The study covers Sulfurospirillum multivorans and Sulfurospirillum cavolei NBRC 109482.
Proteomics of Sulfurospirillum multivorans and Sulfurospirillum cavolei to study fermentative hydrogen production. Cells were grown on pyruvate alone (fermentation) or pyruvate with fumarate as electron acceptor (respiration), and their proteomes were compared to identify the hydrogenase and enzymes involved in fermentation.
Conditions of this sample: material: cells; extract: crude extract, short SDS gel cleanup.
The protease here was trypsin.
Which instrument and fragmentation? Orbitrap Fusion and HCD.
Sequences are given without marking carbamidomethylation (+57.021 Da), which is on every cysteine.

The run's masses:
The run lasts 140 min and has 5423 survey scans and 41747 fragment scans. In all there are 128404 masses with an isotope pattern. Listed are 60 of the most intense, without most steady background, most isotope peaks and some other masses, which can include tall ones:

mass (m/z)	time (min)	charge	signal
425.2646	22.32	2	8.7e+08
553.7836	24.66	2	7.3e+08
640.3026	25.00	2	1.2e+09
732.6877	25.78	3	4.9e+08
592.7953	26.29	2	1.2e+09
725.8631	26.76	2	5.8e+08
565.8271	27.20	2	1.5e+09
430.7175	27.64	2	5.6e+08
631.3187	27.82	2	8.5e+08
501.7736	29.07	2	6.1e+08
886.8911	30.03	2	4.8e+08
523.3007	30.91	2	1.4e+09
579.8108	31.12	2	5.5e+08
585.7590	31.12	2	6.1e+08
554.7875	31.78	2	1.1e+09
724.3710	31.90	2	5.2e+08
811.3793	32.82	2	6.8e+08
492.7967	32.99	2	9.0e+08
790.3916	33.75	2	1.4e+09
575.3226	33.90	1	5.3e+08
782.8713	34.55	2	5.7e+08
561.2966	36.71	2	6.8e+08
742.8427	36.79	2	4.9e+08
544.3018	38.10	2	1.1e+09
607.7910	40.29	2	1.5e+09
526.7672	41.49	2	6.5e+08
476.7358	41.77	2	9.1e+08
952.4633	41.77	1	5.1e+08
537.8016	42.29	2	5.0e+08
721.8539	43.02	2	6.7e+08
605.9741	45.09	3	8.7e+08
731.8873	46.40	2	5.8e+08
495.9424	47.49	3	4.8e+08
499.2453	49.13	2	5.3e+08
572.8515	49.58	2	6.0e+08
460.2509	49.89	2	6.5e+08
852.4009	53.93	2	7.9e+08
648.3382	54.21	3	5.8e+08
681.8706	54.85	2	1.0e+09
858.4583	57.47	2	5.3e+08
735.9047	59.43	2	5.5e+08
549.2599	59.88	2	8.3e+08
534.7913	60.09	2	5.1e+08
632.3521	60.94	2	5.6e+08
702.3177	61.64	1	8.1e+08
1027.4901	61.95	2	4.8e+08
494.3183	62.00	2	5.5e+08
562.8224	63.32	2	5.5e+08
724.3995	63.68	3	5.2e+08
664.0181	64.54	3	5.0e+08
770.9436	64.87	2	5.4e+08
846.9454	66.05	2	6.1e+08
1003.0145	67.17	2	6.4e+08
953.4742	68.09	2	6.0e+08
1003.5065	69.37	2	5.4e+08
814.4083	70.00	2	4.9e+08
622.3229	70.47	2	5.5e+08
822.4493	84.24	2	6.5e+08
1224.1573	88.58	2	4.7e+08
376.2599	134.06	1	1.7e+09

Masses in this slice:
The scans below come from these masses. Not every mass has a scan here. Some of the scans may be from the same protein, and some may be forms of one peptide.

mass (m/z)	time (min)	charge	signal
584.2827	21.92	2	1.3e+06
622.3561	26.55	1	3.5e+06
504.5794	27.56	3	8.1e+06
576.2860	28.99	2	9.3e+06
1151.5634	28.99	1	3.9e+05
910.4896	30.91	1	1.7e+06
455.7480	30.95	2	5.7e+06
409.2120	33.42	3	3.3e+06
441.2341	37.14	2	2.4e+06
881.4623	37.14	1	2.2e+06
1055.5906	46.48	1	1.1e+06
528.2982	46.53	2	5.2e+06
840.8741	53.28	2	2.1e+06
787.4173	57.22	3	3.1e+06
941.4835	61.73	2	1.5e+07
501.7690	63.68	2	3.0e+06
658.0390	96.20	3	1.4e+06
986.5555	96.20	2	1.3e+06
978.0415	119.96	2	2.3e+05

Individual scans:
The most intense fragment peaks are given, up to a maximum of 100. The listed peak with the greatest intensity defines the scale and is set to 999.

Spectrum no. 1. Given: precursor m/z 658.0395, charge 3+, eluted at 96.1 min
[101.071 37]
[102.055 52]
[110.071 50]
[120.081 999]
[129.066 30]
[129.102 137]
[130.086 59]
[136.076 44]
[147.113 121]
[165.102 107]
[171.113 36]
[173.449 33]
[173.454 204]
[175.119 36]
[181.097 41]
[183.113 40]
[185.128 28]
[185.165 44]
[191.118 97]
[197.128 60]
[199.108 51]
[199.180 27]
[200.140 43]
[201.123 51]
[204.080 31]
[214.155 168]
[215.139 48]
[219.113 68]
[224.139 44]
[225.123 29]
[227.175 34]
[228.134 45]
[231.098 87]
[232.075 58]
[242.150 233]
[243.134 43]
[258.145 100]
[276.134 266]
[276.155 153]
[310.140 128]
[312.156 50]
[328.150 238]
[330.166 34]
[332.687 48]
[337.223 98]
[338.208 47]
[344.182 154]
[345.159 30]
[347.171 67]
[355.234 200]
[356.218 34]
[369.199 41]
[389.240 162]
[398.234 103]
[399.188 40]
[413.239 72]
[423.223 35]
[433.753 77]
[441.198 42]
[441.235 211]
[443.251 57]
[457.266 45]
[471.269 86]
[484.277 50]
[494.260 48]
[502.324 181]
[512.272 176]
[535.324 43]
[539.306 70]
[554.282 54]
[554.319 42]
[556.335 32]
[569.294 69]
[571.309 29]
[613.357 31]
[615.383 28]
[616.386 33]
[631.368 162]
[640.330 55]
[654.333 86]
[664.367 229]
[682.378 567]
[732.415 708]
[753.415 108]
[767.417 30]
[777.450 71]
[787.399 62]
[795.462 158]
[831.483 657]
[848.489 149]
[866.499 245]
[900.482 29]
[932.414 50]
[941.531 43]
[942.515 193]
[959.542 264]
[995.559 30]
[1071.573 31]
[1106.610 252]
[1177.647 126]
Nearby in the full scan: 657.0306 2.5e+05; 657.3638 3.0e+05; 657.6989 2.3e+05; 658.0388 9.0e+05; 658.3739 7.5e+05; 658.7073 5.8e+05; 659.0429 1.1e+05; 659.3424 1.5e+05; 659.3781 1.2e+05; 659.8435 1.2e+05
Best match: QIIPTEIAFQVTELLEK
Match confidence: 99%
Other contenders: none close
Labelled peaks: 147.113 = y1 | 276.155 = y2 | 389.240 = y3 | 502.324 = y4 | 631.368 = y5 | 732.415 = y6 | 831.483 = y7 | 959.542 = y8 | 1106.610 = y9 | 1177.647 = y10 | 242.150 = b2 | 355.234 = b3 | 682.378 = b6 | 795.462 = b7 | 866.499 = b8 | 129.102 = y1-H2O | 130.086 = y1-NH3 | 258.145 = y2-H2O | 613.357 = y5-H2O | 941.531 = y8-H2O | 942.515 = y8-NH3 | 471.269 = y8-H2O²⁺ | 224.139 = b2-H2O | 225.123 = b2-NH3 | 337.223 = b3-H2O | 338.208 = b3-NH3 | 535.324 = b5-H2O | 664.367 = b6-H2O | 777.450 = b7-H2O | 848.489 = b8-H2O | 995.559 = b9-H2O | 101.071 = a1 | 214.155 = a2 | 171.113 = int(PT-CO) | 181.097 = int(PT-H2O) | 183.113 = int(VT-H2O) | 185.128 = int(IA) | 191.118 = int(AF-CO) | 199.108 = int(PT) | 199.180 = int(II-CO) | 200.140 = int(QV-CO) | 201.123 = int(VT) | 215.139 = int(EI-CO) | 219.113 = int(AF) | 227.175 = int(II) | 228.134 = int(QV) | 231.098 = int(TE) | 243.134 = int(EI) | 276.134 = int(FQ) | 310.140 = int(PTE-H2O) | 312.156 = int(VTE-H2O) | 328.150 = int(PTE) | 330.166 = int(VTE) | 344.182 = int(TEI) | 347.171 = int(AFQ) | 356.218 = int(ELL) | 441.235 = int(IPTE) | 443.251 = int(VTEL) | 457.266 = int(TELL) | 512.272 = int(PTEIA) | 102.055 = imm(E) | 120.081 = imm(F)
Likely co-fragmented peptide: CAIPDHDEALKWMSQALIHSGVIEDLNELDGIGHR, charge 6, m/z 657.49; its peaks: 175.119 = y1 | 232.075 = b2 | 345.159 = b3 | 369.199 = y3 | 539.306 = y5 | 654.333 = y6 | 767.417 = y7

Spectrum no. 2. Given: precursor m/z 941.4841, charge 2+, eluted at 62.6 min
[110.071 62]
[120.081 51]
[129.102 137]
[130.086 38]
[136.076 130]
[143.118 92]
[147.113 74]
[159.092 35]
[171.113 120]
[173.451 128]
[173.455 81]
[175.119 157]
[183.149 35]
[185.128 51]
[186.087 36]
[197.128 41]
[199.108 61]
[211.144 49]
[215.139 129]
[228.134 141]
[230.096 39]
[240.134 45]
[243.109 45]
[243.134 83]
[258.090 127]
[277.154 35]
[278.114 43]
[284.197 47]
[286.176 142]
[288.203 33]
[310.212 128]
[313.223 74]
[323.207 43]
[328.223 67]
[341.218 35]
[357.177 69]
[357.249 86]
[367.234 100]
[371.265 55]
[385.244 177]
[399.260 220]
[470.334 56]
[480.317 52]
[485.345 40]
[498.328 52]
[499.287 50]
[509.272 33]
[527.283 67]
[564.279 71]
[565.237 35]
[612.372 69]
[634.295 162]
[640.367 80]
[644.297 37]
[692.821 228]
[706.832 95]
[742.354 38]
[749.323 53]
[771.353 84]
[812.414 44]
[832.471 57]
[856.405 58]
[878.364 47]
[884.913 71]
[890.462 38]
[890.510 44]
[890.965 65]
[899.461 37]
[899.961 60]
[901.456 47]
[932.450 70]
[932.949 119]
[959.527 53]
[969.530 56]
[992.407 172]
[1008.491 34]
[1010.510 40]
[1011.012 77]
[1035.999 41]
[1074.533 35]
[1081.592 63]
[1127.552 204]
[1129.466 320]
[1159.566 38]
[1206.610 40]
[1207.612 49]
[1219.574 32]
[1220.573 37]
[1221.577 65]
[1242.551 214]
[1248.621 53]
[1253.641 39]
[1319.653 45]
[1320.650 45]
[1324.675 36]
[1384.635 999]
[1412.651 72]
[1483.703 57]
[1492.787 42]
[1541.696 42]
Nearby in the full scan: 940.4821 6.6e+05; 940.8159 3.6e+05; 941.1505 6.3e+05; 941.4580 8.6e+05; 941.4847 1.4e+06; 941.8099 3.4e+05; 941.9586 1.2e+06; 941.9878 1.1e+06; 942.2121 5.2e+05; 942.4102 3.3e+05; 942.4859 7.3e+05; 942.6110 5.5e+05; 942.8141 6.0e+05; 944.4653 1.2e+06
Best match: ITLAVPCPECGGPILER
Match confidence: 98%
Other contenders: none close
Labelled peaks: 175.119 = y1 | 901.456 = y8 | 1127.552 = y10 | 564.279 = y10²⁺ | 644.297 = y11²⁺ | 1384.635 = y12 | 692.821 = y12²⁺ | 1483.703 = y13 | 742.354 = y13²⁺ | 215.139 = b2 | 328.223 = b3 | 399.260 = b4 | 498.328 = b5 | 197.128 = b2-H2O | 310.212 = b3-H2O | 480.317 = b5-H2O | 371.265 = a4 | 470.334 = a5 | 284.197 = int(LAV) | 286.176 = int(TLA) | 385.244 = int(TLAV)
Likely co-fragmented peptide: IGGIEGLLHNEDASWDR, charge 2, m/z 941.46; its peaks: 171.113 = b2 | 228.134 = b3 | 341.218 = b4 | 527.283 = b6 | 634.295 = y5 | 640.367 = b7 | 749.323 = y6 | 878.364 = y7 | 890.510 = b9 | 992.407 = y8 | 1129.466 = y9 | 1242.551 = y10 | 1248.621 = b12 | 1319.653 = b13 | 1412.651 = y12 | 1541.696 = y13

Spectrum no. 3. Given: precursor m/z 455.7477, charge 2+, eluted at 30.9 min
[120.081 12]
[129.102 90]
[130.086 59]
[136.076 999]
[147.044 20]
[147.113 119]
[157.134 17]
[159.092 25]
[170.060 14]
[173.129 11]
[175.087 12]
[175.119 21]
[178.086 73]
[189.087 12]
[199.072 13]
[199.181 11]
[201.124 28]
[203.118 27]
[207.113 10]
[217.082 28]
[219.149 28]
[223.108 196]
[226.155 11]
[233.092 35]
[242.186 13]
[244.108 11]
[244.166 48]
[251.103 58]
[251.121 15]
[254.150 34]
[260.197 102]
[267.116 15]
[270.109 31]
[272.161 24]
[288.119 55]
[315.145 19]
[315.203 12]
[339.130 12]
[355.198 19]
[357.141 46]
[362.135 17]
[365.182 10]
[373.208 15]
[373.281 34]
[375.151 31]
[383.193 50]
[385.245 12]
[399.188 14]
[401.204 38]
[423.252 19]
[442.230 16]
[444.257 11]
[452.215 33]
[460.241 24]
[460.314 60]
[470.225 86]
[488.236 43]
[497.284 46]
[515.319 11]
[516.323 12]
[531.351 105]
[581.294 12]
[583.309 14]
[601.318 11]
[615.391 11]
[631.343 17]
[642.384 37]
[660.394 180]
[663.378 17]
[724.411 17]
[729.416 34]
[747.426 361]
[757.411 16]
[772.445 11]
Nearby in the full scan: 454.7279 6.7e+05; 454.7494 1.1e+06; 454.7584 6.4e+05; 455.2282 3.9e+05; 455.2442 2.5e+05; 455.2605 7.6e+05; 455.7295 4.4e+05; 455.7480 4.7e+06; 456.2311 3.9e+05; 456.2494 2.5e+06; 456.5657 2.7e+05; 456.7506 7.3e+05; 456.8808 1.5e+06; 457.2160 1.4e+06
Best match: YSEASLIK
Match confidence: 99%
Other contenders: none close
Labelled peaks: 147.113 = y1 | 260.197 = y2 | 373.281 = y3 | 460.314 = y4 | 531.351 = y5 | 660.394 = y6 | 747.426 = y7 | 251.103 = b2 | 129.102 = y1-H2O | 130.086 = y1-NH3 | 242.186 = y2-H2O | 642.384 = y6-H2O | 729.416 = y7-H2O | 233.092 = b2-H2O | 362.135 = b3-H2O | 223.108 = a2 | 173.129 = int(SL-CO) | 189.087 = int(SE-CO) | 199.072 = int(SE-H2O) | 201.124 = int(SL) | 217.082 = int(SE) | 254.150 = int(ASL-H2O) | 270.109 = int(SEA-H2O) | 272.161 = int(ASL) | 288.119 = int(SEA) | 375.151 = int(SEAS) | 385.245 = int(ASLI) | 401.204 = int(EASL) | 136.076 = imm(Y)

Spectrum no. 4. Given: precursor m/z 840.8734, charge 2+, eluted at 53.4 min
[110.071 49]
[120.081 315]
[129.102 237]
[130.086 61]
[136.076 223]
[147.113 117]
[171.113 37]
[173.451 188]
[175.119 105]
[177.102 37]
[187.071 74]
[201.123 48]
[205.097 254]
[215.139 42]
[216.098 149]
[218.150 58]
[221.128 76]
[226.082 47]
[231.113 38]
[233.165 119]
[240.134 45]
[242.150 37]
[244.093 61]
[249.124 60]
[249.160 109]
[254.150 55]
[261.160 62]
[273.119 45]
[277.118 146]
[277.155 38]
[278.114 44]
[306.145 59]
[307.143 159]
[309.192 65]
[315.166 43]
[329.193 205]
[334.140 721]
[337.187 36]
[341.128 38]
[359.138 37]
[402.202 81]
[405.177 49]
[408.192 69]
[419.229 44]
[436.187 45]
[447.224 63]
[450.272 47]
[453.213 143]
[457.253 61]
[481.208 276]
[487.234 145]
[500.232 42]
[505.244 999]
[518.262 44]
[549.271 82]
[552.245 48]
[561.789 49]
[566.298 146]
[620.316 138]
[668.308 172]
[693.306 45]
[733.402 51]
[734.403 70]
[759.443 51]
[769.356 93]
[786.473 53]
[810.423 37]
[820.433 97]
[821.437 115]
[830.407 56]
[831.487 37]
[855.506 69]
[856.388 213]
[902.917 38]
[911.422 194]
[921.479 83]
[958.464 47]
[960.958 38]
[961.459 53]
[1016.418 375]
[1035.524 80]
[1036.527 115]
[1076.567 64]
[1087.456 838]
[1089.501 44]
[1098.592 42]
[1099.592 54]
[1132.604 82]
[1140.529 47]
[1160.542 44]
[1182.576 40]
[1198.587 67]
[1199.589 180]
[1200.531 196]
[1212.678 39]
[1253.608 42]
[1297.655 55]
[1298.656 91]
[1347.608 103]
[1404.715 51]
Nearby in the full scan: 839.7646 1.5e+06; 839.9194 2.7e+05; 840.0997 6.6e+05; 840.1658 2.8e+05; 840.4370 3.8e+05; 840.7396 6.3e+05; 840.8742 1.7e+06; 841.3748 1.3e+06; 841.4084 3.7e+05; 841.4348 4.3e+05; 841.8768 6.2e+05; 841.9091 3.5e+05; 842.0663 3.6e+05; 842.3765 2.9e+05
Best match: FGEFIACSTYPTCK
Match confidence: 99%
Other contenders: none close
Labelled peaks: 147.113 = y1 | 307.143 = y2 | 408.192 = y3 | 505.244 = y4 | 668.308 = y5 | 769.356 = y6 | 856.388 = y7 | 1016.418 = y8 | 1087.456 = y9 | 1200.531 = y10 | 1347.608 = y11 | 205.097 = b2 | 334.140 = b3 | 481.208 = b4 | 129.102 = y1-H2O | 130.086 = y1-NH3 | 487.234 = y4-H2O | 177.102 = a2 | 306.145 = a3 | 453.213 = a4 | 187.071 = int(GE) | 233.165 = int(FI-CO) | 249.124 = int(EF-CO) | 261.160 = int(FI) | 277.118 = int(EF) | 341.128 = int(PTC-H2O) | 359.138 = int(PTC) | 447.224 = int(GEFI) | 120.081 = imm(F) | 136.076 = imm(Y)

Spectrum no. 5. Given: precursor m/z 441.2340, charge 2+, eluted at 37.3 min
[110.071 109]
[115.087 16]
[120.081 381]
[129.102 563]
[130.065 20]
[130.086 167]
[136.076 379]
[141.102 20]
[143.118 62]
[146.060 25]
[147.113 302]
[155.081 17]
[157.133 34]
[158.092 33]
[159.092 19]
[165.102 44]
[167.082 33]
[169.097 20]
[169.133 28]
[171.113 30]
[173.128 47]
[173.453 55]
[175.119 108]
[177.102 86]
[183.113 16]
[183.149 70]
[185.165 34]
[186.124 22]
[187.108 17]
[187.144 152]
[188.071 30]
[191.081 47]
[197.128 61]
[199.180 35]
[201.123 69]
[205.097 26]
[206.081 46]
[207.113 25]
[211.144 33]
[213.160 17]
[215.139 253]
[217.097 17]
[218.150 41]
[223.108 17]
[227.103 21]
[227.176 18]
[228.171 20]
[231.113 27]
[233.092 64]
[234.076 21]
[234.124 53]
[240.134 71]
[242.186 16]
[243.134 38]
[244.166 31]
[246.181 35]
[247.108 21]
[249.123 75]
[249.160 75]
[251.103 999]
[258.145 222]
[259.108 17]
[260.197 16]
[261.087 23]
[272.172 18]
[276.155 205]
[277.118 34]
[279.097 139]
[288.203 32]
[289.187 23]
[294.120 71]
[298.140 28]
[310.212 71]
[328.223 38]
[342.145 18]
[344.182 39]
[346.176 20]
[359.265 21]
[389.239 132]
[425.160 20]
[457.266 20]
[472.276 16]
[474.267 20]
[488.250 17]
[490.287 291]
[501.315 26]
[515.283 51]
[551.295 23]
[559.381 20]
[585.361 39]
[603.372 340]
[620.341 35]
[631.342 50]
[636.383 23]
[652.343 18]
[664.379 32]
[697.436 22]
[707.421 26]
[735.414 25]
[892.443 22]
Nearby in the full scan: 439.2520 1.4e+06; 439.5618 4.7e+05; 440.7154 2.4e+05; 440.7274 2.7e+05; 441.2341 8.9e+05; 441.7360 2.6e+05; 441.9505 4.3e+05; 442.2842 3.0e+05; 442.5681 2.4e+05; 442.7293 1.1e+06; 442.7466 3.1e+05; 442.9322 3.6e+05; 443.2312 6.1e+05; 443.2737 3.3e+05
Best match: DYITIEK
Match confidence: 95%
Other contenders: none close
Labelled peaks: 147.113 = y1 | 276.155 = y2 | 389.239 = y3 | 490.287 = y4 | 603.372 = y5 | 279.097 = b2 | 129.102 = y1-H2O | 130.086 = y1-NH3 | 258.145 = y2-H2O | 472.276 = y4-H2O | 585.361 = y5-H2O | 261.087 = b2-H2O | 251.103 = a2 | 187.144 = int(IT-CO) | 197.128 = int(IT-H2O) | 215.139 = int(IT) | 243.134 = int(IE) | 310.212 = int(ITI-H2O) | 328.223 = int(ITI) | 344.182 = int(TIE) | 457.266 = int(ITIE) | 136.076 = imm(Y)

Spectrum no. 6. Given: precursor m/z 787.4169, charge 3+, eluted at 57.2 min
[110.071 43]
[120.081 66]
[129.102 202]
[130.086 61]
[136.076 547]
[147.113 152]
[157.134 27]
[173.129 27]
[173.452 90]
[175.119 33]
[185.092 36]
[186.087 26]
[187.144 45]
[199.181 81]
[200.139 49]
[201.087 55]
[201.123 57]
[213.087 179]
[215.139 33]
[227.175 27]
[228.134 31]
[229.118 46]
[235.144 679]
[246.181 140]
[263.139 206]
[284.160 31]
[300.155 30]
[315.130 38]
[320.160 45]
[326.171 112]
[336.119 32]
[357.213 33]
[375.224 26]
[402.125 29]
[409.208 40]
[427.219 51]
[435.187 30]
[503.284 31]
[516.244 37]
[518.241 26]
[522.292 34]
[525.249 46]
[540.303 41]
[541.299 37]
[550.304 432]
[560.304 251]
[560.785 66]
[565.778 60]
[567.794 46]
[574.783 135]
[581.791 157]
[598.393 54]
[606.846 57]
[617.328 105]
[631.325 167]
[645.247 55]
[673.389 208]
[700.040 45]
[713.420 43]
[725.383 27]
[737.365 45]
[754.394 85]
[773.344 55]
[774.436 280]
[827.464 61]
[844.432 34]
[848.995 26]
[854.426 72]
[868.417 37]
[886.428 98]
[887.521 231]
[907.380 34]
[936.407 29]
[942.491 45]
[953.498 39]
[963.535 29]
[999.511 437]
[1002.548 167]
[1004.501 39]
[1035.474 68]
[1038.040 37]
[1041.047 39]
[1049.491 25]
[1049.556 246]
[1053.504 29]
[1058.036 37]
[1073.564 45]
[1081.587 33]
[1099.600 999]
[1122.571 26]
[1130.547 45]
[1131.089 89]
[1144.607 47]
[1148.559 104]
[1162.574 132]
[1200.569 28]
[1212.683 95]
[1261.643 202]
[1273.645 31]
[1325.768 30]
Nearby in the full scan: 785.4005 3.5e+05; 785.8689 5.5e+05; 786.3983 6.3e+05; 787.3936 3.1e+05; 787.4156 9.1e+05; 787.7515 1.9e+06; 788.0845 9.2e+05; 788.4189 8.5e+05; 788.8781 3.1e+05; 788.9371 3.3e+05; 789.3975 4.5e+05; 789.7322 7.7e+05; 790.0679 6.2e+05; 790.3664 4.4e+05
Best match: VYGDNDKDKLLPDLTLGQEVK
Match confidence: 99%
Other contenders: none close
Labelled peaks: 147.113 = y1 | 246.181 = y2 | 375.224 = y3 | 503.284 = y4 | 560.304 = y5 | 673.389 = y6 | 774.436 = y7 | 887.521 = y8 | 1002.548 = y9 | 1099.600 = y10 | 550.304 = y10²⁺ | 1212.683 = y11 | 606.846 = y11²⁺ | 1325.768 = y12 | 848.995 = y15²⁺ | 963.535 = y17²⁺ | 1049.556 = y19²⁺ | 700.040 = y19³⁺ | 1131.089 = y20²⁺ | 754.394 = y20³⁺ | 263.139 = b2 | 320.160 = b3 | 435.187 = b4 | 907.380 = b8 | 1035.474 = b9 | 518.241 = b9²⁺ | 1148.559 = b10 | 574.783 = b10²⁺ | 1261.643 = b11 | 631.325 = b11²⁺ | 737.365 = b13²⁺ | 844.432 = b15²⁺ | 1058.036 = b19²⁺ | 129.102 = y1-H2O | 130.086 = y1-NH3 | 357.213 = y3-H2O | 1081.587 = y10-H2O | 541.299 = y10-H2O²⁺ | 1041.047 = y19-NH3²⁺ | 1122.571 = y20-NH3²⁺ | 1130.547 = b10-H2O | 565.778 = b10-H2O²⁺ | 235.144 = a2 | 185.092 = int(PD-CO) | 186.087 = int(GQ) | 187.144 = int(LT-CO) | 199.181 = int(LL-CO) | 201.123 = int(DL-CO) | 213.087 = int(PD) | 215.139 = int(LT) | 227.175 = int(LL) | 229.118 = int(DL) | 315.130 = int(GQE) | 326.171 = int(LPD) | 336.119 = int(YGD) | 402.125 = int(GDND) | 427.219 = int(PDLT) | 540.303 = int(PDLTL) | 136.076 = imm(Y)

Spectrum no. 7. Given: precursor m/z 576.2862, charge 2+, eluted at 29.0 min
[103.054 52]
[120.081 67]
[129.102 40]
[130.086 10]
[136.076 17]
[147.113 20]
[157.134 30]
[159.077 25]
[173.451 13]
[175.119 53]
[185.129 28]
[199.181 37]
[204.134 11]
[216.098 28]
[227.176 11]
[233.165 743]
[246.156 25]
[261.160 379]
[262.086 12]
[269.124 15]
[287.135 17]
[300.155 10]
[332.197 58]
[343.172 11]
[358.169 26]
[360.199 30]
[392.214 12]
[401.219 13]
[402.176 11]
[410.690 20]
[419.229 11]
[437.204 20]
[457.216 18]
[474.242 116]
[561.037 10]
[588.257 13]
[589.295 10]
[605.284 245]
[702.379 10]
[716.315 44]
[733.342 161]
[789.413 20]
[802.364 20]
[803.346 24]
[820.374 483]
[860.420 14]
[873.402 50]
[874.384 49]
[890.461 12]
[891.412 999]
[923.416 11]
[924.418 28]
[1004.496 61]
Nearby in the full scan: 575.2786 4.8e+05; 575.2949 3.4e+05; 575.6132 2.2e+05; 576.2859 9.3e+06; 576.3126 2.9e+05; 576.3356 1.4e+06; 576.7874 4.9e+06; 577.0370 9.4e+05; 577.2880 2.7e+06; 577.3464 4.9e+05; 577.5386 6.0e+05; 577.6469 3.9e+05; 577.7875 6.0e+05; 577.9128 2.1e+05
Best match: FLASQMNNAR
Match confidence: 99%
Other contenders: none close
Labelled peaks: 175.119 = y1 | 246.156 = y2 | 360.199 = y3 | 474.242 = y4 | 605.284 = y5 | 733.342 = y6 | 820.374 = y7 | 410.690 = y7²⁺ | 891.412 = y8 | 1004.496 = y9 | 261.160 = b2 | 332.197 = b3 | 419.229 = b4 | 343.172 = y3-NH3 | 457.216 = y4-NH3 | 588.257 = y5-NH3 | 716.315 = y6-NH3 | 802.364 = y7-H2O | 803.346 = y7-NH3 | 402.176 = y7-NH3²⁺ | 873.402 = y8-H2O | 874.384 = y8-NH3 | 437.204 = y8-H2O²⁺ | 401.219 = b4-H2O | 233.165 = a2 | 157.134 = int(LA-CO) | 159.077 = int(AS) | 185.129 = int(LA) | 216.098 = int(SQ) | 269.124 = int(ASQ-H2O) | 287.135 = int(ASQ) | 120.081 = imm(F)

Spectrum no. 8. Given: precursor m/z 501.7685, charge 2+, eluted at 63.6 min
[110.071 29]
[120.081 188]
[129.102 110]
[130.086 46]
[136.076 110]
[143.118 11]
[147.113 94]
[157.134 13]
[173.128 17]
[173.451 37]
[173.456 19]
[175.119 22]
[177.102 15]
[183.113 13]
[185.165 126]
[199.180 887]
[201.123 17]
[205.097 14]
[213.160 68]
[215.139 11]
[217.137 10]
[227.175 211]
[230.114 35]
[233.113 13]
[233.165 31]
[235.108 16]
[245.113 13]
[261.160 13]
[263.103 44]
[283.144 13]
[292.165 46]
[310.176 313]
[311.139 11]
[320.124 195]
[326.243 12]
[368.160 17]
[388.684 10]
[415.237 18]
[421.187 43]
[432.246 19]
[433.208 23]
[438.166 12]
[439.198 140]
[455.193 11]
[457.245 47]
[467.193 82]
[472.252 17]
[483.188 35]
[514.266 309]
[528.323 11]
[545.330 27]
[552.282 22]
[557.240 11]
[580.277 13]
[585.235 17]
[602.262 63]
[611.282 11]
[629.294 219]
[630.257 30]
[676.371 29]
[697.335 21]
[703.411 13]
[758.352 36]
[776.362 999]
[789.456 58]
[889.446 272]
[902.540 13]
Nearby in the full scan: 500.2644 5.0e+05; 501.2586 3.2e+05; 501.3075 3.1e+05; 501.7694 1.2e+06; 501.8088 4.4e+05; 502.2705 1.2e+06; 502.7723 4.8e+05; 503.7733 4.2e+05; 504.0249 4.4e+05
Best match: LLFDGFYK
Match confidence: 99%
Other contenders: none close
Labelled peaks: 147.113 = y1 | 310.176 = y2 | 457.245 = y3 | 514.266 = y4 | 629.294 = y5 | 776.362 = y6 | 388.684 = y6²⁺ | 889.446 = y7 | 227.175 = b2 | 129.102 = y1-H2O | 130.086 = y1-NH3 | 292.165 = y2-H2O | 611.282 = y5-H2O | 758.352 = y6-H2O | 199.180 = a2 | 177.102 = int(GF-CO) | 205.097 = int(GF) | 233.165 = int(LF-CO) | 235.108 = int(FD-CO) | 261.160 = int(LF) | 263.103 = int(FD) | 283.144 = int(FY-CO) | 311.139 = int(FY) | 320.124 = int(FDG) | 368.160 = int(GFY) | 433.208 = int(LFDG) | 467.193 = int(FDGF) | 483.188 = int(DGFY) | 120.081 = imm(F) | 136.076 = imm(Y)

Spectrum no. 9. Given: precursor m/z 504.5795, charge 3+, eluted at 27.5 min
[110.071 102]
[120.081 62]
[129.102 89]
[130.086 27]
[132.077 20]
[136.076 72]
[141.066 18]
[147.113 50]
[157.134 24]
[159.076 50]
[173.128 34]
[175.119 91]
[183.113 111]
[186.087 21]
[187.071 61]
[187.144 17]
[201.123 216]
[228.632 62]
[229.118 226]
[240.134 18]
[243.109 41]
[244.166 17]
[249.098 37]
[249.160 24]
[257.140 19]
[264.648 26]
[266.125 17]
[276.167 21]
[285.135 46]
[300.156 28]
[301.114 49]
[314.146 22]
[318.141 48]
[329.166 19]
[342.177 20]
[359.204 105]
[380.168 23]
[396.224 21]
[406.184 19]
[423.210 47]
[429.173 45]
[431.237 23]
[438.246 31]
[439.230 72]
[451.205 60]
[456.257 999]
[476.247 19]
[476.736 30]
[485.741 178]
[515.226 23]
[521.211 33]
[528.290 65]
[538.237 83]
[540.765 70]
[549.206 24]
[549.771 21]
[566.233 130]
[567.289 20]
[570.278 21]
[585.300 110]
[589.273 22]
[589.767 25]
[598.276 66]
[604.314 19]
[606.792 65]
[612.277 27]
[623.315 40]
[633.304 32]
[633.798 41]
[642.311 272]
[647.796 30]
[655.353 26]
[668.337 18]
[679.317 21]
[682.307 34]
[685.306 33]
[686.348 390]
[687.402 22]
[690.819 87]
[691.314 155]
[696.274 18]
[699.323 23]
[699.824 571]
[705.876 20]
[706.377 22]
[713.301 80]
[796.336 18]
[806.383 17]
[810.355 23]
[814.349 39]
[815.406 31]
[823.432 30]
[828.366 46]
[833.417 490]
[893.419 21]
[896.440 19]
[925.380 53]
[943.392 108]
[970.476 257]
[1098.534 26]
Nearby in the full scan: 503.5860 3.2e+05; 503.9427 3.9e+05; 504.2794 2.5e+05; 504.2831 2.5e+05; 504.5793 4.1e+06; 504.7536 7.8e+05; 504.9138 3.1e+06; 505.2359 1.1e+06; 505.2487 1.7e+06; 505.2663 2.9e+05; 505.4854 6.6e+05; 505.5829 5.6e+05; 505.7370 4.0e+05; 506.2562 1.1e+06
Best match: IDANQHFTEPPSR
Match confidence: 70%
Other contenders: LDANQHFTEPPSR - 30%
The I/L forms fit the peaks equally well.
Labelled peaks for the first candidate: 175.119 = y1 | 359.204 = y3 | 456.257 = y4 | 228.632 = y4²⁺ | 585.300 = y5 | 686.348 = y6 | 833.417 = y7 | 970.476 = y8 | 485.741 = y8²⁺ | 1098.534 = y9 | 549.771 = y9²⁺ | 606.792 = y10²⁺ | 642.311 = y11²⁺ | 699.824 = y12²⁺ | 229.118 = b2 | 300.156 = b3 | 679.317 = b6 | 342.177 = y3-NH3 | 438.246 = y4-H2O | 439.230 = y4-NH3 | 567.289 = y5-H2O | 668.337 = y6-H2O | 815.406 = y7-H2O | 476.736 = y8-H2O²⁺ | 540.765 = y9-H2O²⁺ | 598.276 = y10-NH3²⁺ | 633.304 = y11-H2O²⁺ | 633.798 = y11-NH3²⁺ | 690.819 = y12-H2O²⁺ | 691.314 = y12-NH3²⁺ | 201.123 = a2 | 159.076 = int(DA-CO) | 186.087 = int(AN) | 187.071 = int(DA) | 243.109 = int(NQ) | 257.140 = int(HF-CO) | 266.125 = int(QH) | 285.135 = int(HF) | 301.114 = int(DAN) | 314.146 = int(ANQ) | 380.168 = int(NQH) | 429.173 = int(DANQ) | 451.205 = int(ANQH) | 515.226 = int(HFTE) | 110.071 = imm(H) | 120.081 = imm(F)

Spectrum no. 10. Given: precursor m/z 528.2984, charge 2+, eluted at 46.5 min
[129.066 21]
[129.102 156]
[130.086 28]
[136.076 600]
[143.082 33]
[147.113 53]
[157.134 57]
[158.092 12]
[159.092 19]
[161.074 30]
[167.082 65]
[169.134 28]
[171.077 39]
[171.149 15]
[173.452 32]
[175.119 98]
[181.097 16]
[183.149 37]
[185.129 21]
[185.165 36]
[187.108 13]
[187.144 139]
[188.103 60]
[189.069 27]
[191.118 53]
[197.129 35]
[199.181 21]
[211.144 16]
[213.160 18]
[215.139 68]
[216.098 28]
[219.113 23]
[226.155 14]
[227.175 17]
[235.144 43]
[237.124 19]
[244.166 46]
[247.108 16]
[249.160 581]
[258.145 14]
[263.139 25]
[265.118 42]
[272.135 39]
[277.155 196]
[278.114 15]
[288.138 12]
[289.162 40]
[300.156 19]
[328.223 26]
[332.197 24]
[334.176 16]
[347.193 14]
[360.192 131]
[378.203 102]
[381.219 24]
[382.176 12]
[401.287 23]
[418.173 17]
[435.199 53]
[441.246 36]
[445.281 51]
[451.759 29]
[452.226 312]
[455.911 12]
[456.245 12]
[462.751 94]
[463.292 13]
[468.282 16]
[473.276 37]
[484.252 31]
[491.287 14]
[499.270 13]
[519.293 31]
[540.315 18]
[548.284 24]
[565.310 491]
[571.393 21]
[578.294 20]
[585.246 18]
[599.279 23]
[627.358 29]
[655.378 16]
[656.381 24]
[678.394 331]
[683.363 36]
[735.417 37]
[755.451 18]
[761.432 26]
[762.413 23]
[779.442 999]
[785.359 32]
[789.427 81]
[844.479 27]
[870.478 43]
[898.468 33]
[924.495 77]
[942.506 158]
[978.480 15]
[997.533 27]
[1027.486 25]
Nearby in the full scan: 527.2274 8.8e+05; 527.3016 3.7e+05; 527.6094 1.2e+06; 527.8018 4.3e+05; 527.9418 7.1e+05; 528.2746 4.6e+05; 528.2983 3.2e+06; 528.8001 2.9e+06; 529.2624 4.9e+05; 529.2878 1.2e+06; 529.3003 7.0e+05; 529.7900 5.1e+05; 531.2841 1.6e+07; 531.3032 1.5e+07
Best match: LYTLIYNR
Match confidence: 99%
Other contenders: none close
Labelled peaks: 175.119 = y1 | 289.162 = y2 | 452.226 = y3 | 565.310 = y4 | 678.394 = y5 | 779.442 = y6 | 942.506 = y7 | 277.155 = b2 | 378.203 = b3 | 491.287 = b4 | 158.092 = y1-NH3 | 272.135 = y2-NH3 | 435.199 = y3-NH3 | 548.284 = y4-NH3 | 761.432 = y6-H2O | 762.413 = y6-NH3 | 381.219 = y6-H2O²⁺ | 924.495 = y7-H2O | 462.751 = y7-H2O²⁺ | 360.192 = b3-H2O | 473.276 = b4-H2O | 249.160 = a2 | 463.292 = a4 | 519.293 = precursor-H2O²⁺ | 187.144 = int(TL-CO) | 197.129 = int(TL-H2O) | 199.181 = int(LI-CO) | 215.139 = int(TL) | 227.175 = int(LI) | 237.124 = int(YT-CO) | 247.108 = int(YT-H2O) | 265.118 = int(YT) | 278.114 = int(YN) | 328.223 = int(TLI) | 136.076 = imm(Y)

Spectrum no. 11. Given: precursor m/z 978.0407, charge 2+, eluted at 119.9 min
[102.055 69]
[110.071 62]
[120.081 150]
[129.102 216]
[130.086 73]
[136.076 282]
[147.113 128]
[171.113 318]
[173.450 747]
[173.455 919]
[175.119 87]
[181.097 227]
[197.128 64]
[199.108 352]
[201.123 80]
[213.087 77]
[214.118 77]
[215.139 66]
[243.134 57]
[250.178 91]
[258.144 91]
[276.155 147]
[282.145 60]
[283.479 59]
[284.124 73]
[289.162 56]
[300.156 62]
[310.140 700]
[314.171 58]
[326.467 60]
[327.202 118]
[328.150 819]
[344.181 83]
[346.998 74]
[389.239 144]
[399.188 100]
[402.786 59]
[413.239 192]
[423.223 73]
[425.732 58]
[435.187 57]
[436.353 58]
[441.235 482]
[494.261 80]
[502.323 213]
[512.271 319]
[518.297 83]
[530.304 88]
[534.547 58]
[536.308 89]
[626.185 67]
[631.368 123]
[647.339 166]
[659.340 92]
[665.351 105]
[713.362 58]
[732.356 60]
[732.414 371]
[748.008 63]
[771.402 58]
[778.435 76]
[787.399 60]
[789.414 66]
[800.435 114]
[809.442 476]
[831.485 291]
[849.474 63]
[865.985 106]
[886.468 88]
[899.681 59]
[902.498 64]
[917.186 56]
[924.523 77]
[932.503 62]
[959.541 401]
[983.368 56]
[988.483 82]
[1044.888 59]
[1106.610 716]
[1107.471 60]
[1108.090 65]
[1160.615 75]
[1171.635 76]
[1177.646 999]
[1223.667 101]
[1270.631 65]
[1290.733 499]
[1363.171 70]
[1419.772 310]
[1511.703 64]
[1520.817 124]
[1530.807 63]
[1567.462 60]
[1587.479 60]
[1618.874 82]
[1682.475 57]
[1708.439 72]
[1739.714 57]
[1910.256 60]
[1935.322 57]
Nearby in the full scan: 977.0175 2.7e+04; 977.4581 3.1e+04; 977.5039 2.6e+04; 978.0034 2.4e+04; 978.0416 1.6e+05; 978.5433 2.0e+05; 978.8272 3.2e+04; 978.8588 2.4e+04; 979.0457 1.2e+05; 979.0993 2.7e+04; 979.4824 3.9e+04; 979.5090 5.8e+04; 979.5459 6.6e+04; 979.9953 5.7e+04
Compared with scan 1, this peptide measures about 17.03 Da lighter. Shared peaks include scan 1's y3, y4, y5, y6, y7, y8, y9 and y10. Shifted by that mass: scan 1's b6 to 665.351, b7 to 778.435, b8 to 849.474.
Best match: [-17.0265]-QIIPTEIAFQVTELLEK
Match confidence: 99%
Other contenders: none close
Labelled peaks: 147.113 = y1 | 276.155 = y2 | 389.239 = y3 | 502.323 = y4 | 631.368 = y5 | 732.414 = y6 | 831.485 = y7 | 959.541 = y8 | 1106.610 = y9 | 1177.646 = y10 | 1290.733 = y11 | 1419.772 = y12 | 1520.817 = y13 | 809.442 = y14²⁺ | 865.985 = y15²⁺ | 536.308 = b5 | 665.351 = b6 | 778.435 = b7 | 849.474 = b8 | 1223.667 = b11 | 129.102 = y1-H2O | 130.086 = y1-NH3 | 258.144 = y2-H2O | 1160.615 = y10-NH3 | 800.435 = y14-H2O²⁺ | 518.297 = b5-H2O | 647.339 = b6-H2O | 197.128 = a2 | 310.140 = int(PTE-H2O) | 314.171 = int(EIA) | 328.150 = int(PTE) | 344.181 = int(TEI) | 441.235 = int(IPTE) | 512.271 = int(PTEIA) | 659.340 = int(PTEIAF) | 102.055 = imm(E) | 120.081 = imm(F)

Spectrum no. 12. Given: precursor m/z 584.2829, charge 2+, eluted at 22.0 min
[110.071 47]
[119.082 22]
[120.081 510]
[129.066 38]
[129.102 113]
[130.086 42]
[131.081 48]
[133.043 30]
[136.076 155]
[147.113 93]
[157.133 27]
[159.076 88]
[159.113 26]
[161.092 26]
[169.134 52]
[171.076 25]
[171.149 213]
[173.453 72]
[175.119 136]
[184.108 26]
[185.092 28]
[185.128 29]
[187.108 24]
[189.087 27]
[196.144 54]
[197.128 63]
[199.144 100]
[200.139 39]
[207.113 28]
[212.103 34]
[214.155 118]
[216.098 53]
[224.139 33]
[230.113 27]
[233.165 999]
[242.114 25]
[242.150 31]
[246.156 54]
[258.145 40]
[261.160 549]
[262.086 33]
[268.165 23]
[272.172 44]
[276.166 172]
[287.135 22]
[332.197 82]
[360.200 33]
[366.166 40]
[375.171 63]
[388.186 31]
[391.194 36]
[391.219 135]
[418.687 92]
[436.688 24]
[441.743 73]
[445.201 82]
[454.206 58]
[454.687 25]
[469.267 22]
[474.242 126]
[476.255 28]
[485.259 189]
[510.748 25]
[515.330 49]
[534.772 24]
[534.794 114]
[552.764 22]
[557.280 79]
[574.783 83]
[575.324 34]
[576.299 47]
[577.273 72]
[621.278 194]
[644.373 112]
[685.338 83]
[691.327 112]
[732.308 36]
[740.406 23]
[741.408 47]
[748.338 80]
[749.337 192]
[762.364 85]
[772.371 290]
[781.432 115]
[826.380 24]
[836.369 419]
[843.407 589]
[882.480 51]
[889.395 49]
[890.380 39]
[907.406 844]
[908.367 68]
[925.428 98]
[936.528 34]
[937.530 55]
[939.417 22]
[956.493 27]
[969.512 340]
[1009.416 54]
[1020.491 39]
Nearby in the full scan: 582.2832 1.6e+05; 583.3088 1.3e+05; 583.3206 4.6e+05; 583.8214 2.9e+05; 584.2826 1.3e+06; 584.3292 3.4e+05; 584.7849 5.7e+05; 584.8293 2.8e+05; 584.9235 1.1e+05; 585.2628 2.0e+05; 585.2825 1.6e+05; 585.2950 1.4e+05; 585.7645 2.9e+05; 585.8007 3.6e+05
Against scan 7, the neutral mass is about 15.99 Da heavier. Recurring here: that scan's b2, b3, y1, y2, y3 and y4. Shifted by that mass, divided by the ion's charge: scan 7's y5 to 621.278, y6 to 749.337, y7 to 836.369, y7²⁺ to 418.687, y8 to 907.406.
Best match: FLASQM[+15.9949]NNAR
Match confidence: 99%
Other contenders: none close
Labelled peaks: 175.119 = y1 | 246.156 = y2 | 360.200 = y3 | 474.242 = y4 | 621.278 = y5 | 749.337 = y6 | 375.171 = y6²⁺ | 836.369 = y7 | 418.687 = y7²⁺ | 907.406 = y8 | 454.206 = y8²⁺ | 1020.491 = y9 | 510.748 = y9²⁺ | 261.160 = b2 | 332.197 = b3 | 557.280 = y5-CH4SO | 685.338 = y6-CH4SO | 732.308 = y6-NH3 | 772.371 = y7-CH4SO | 843.407 = y8-CH4SO | 889.395 = y8-H2O | 890.380 = y8-NH3 | 445.201 = y8-H2O²⁺ | 956.493 = y9-CH4SO | 233.165 = a2 | 131.081 = int(AS-CO) | 157.133 = int(LA-CO) | 159.076 = int(AS) | 185.128 = int(LA) | 216.098 = int(SQ) | 262.086 = int(M[+15.9949]N) | 287.135 = int(ASQ) | 120.081 = imm(F)

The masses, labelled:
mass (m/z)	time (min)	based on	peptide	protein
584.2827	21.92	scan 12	FLASQM[+15.9949]NNAR	top1
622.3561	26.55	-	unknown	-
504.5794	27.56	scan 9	IDANQHFTEPPSR (I or L uncertain)	top1
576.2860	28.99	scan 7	FLASQMNNAR	top1
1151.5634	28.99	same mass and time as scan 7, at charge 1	FLASQMNNAR	top1
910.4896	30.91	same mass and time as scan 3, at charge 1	YSEASLIK	top1
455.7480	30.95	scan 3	YSEASLIK	top1
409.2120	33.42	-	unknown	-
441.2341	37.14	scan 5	DYITIEK	top1
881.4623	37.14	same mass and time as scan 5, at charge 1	DYITIEK	top1
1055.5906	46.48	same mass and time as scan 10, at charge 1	LYTLIYNR	top1
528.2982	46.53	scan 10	LYTLIYNR	top1
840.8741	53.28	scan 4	FGEFIACSTYPTCK	top1
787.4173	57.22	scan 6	VYGDNDKDKLLPDLTLGQEVK	top1
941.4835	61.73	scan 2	ITLAVPCPECGGPILER	top1
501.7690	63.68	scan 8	LLFDGFYK	top1
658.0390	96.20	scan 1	QIIPTEIAFQVTELLEK	top1
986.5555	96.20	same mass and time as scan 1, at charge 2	QIIPTEIAFQVTELLEK	top1
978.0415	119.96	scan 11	[-17.0265]-QIIPTEIAFQVTELLEK	top1

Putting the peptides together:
- Scans 1, 2, 3, 4, 5, 6, 7, 8, 9, 10, 11 and 12: 10 peptides of DNA topoisomerase 1 (top1, A0AA86AP95). These scans cover residues 370-387, 409-437, 441-461, 485-491, 493-509, 586-599 and 616-632 of its 690 residues.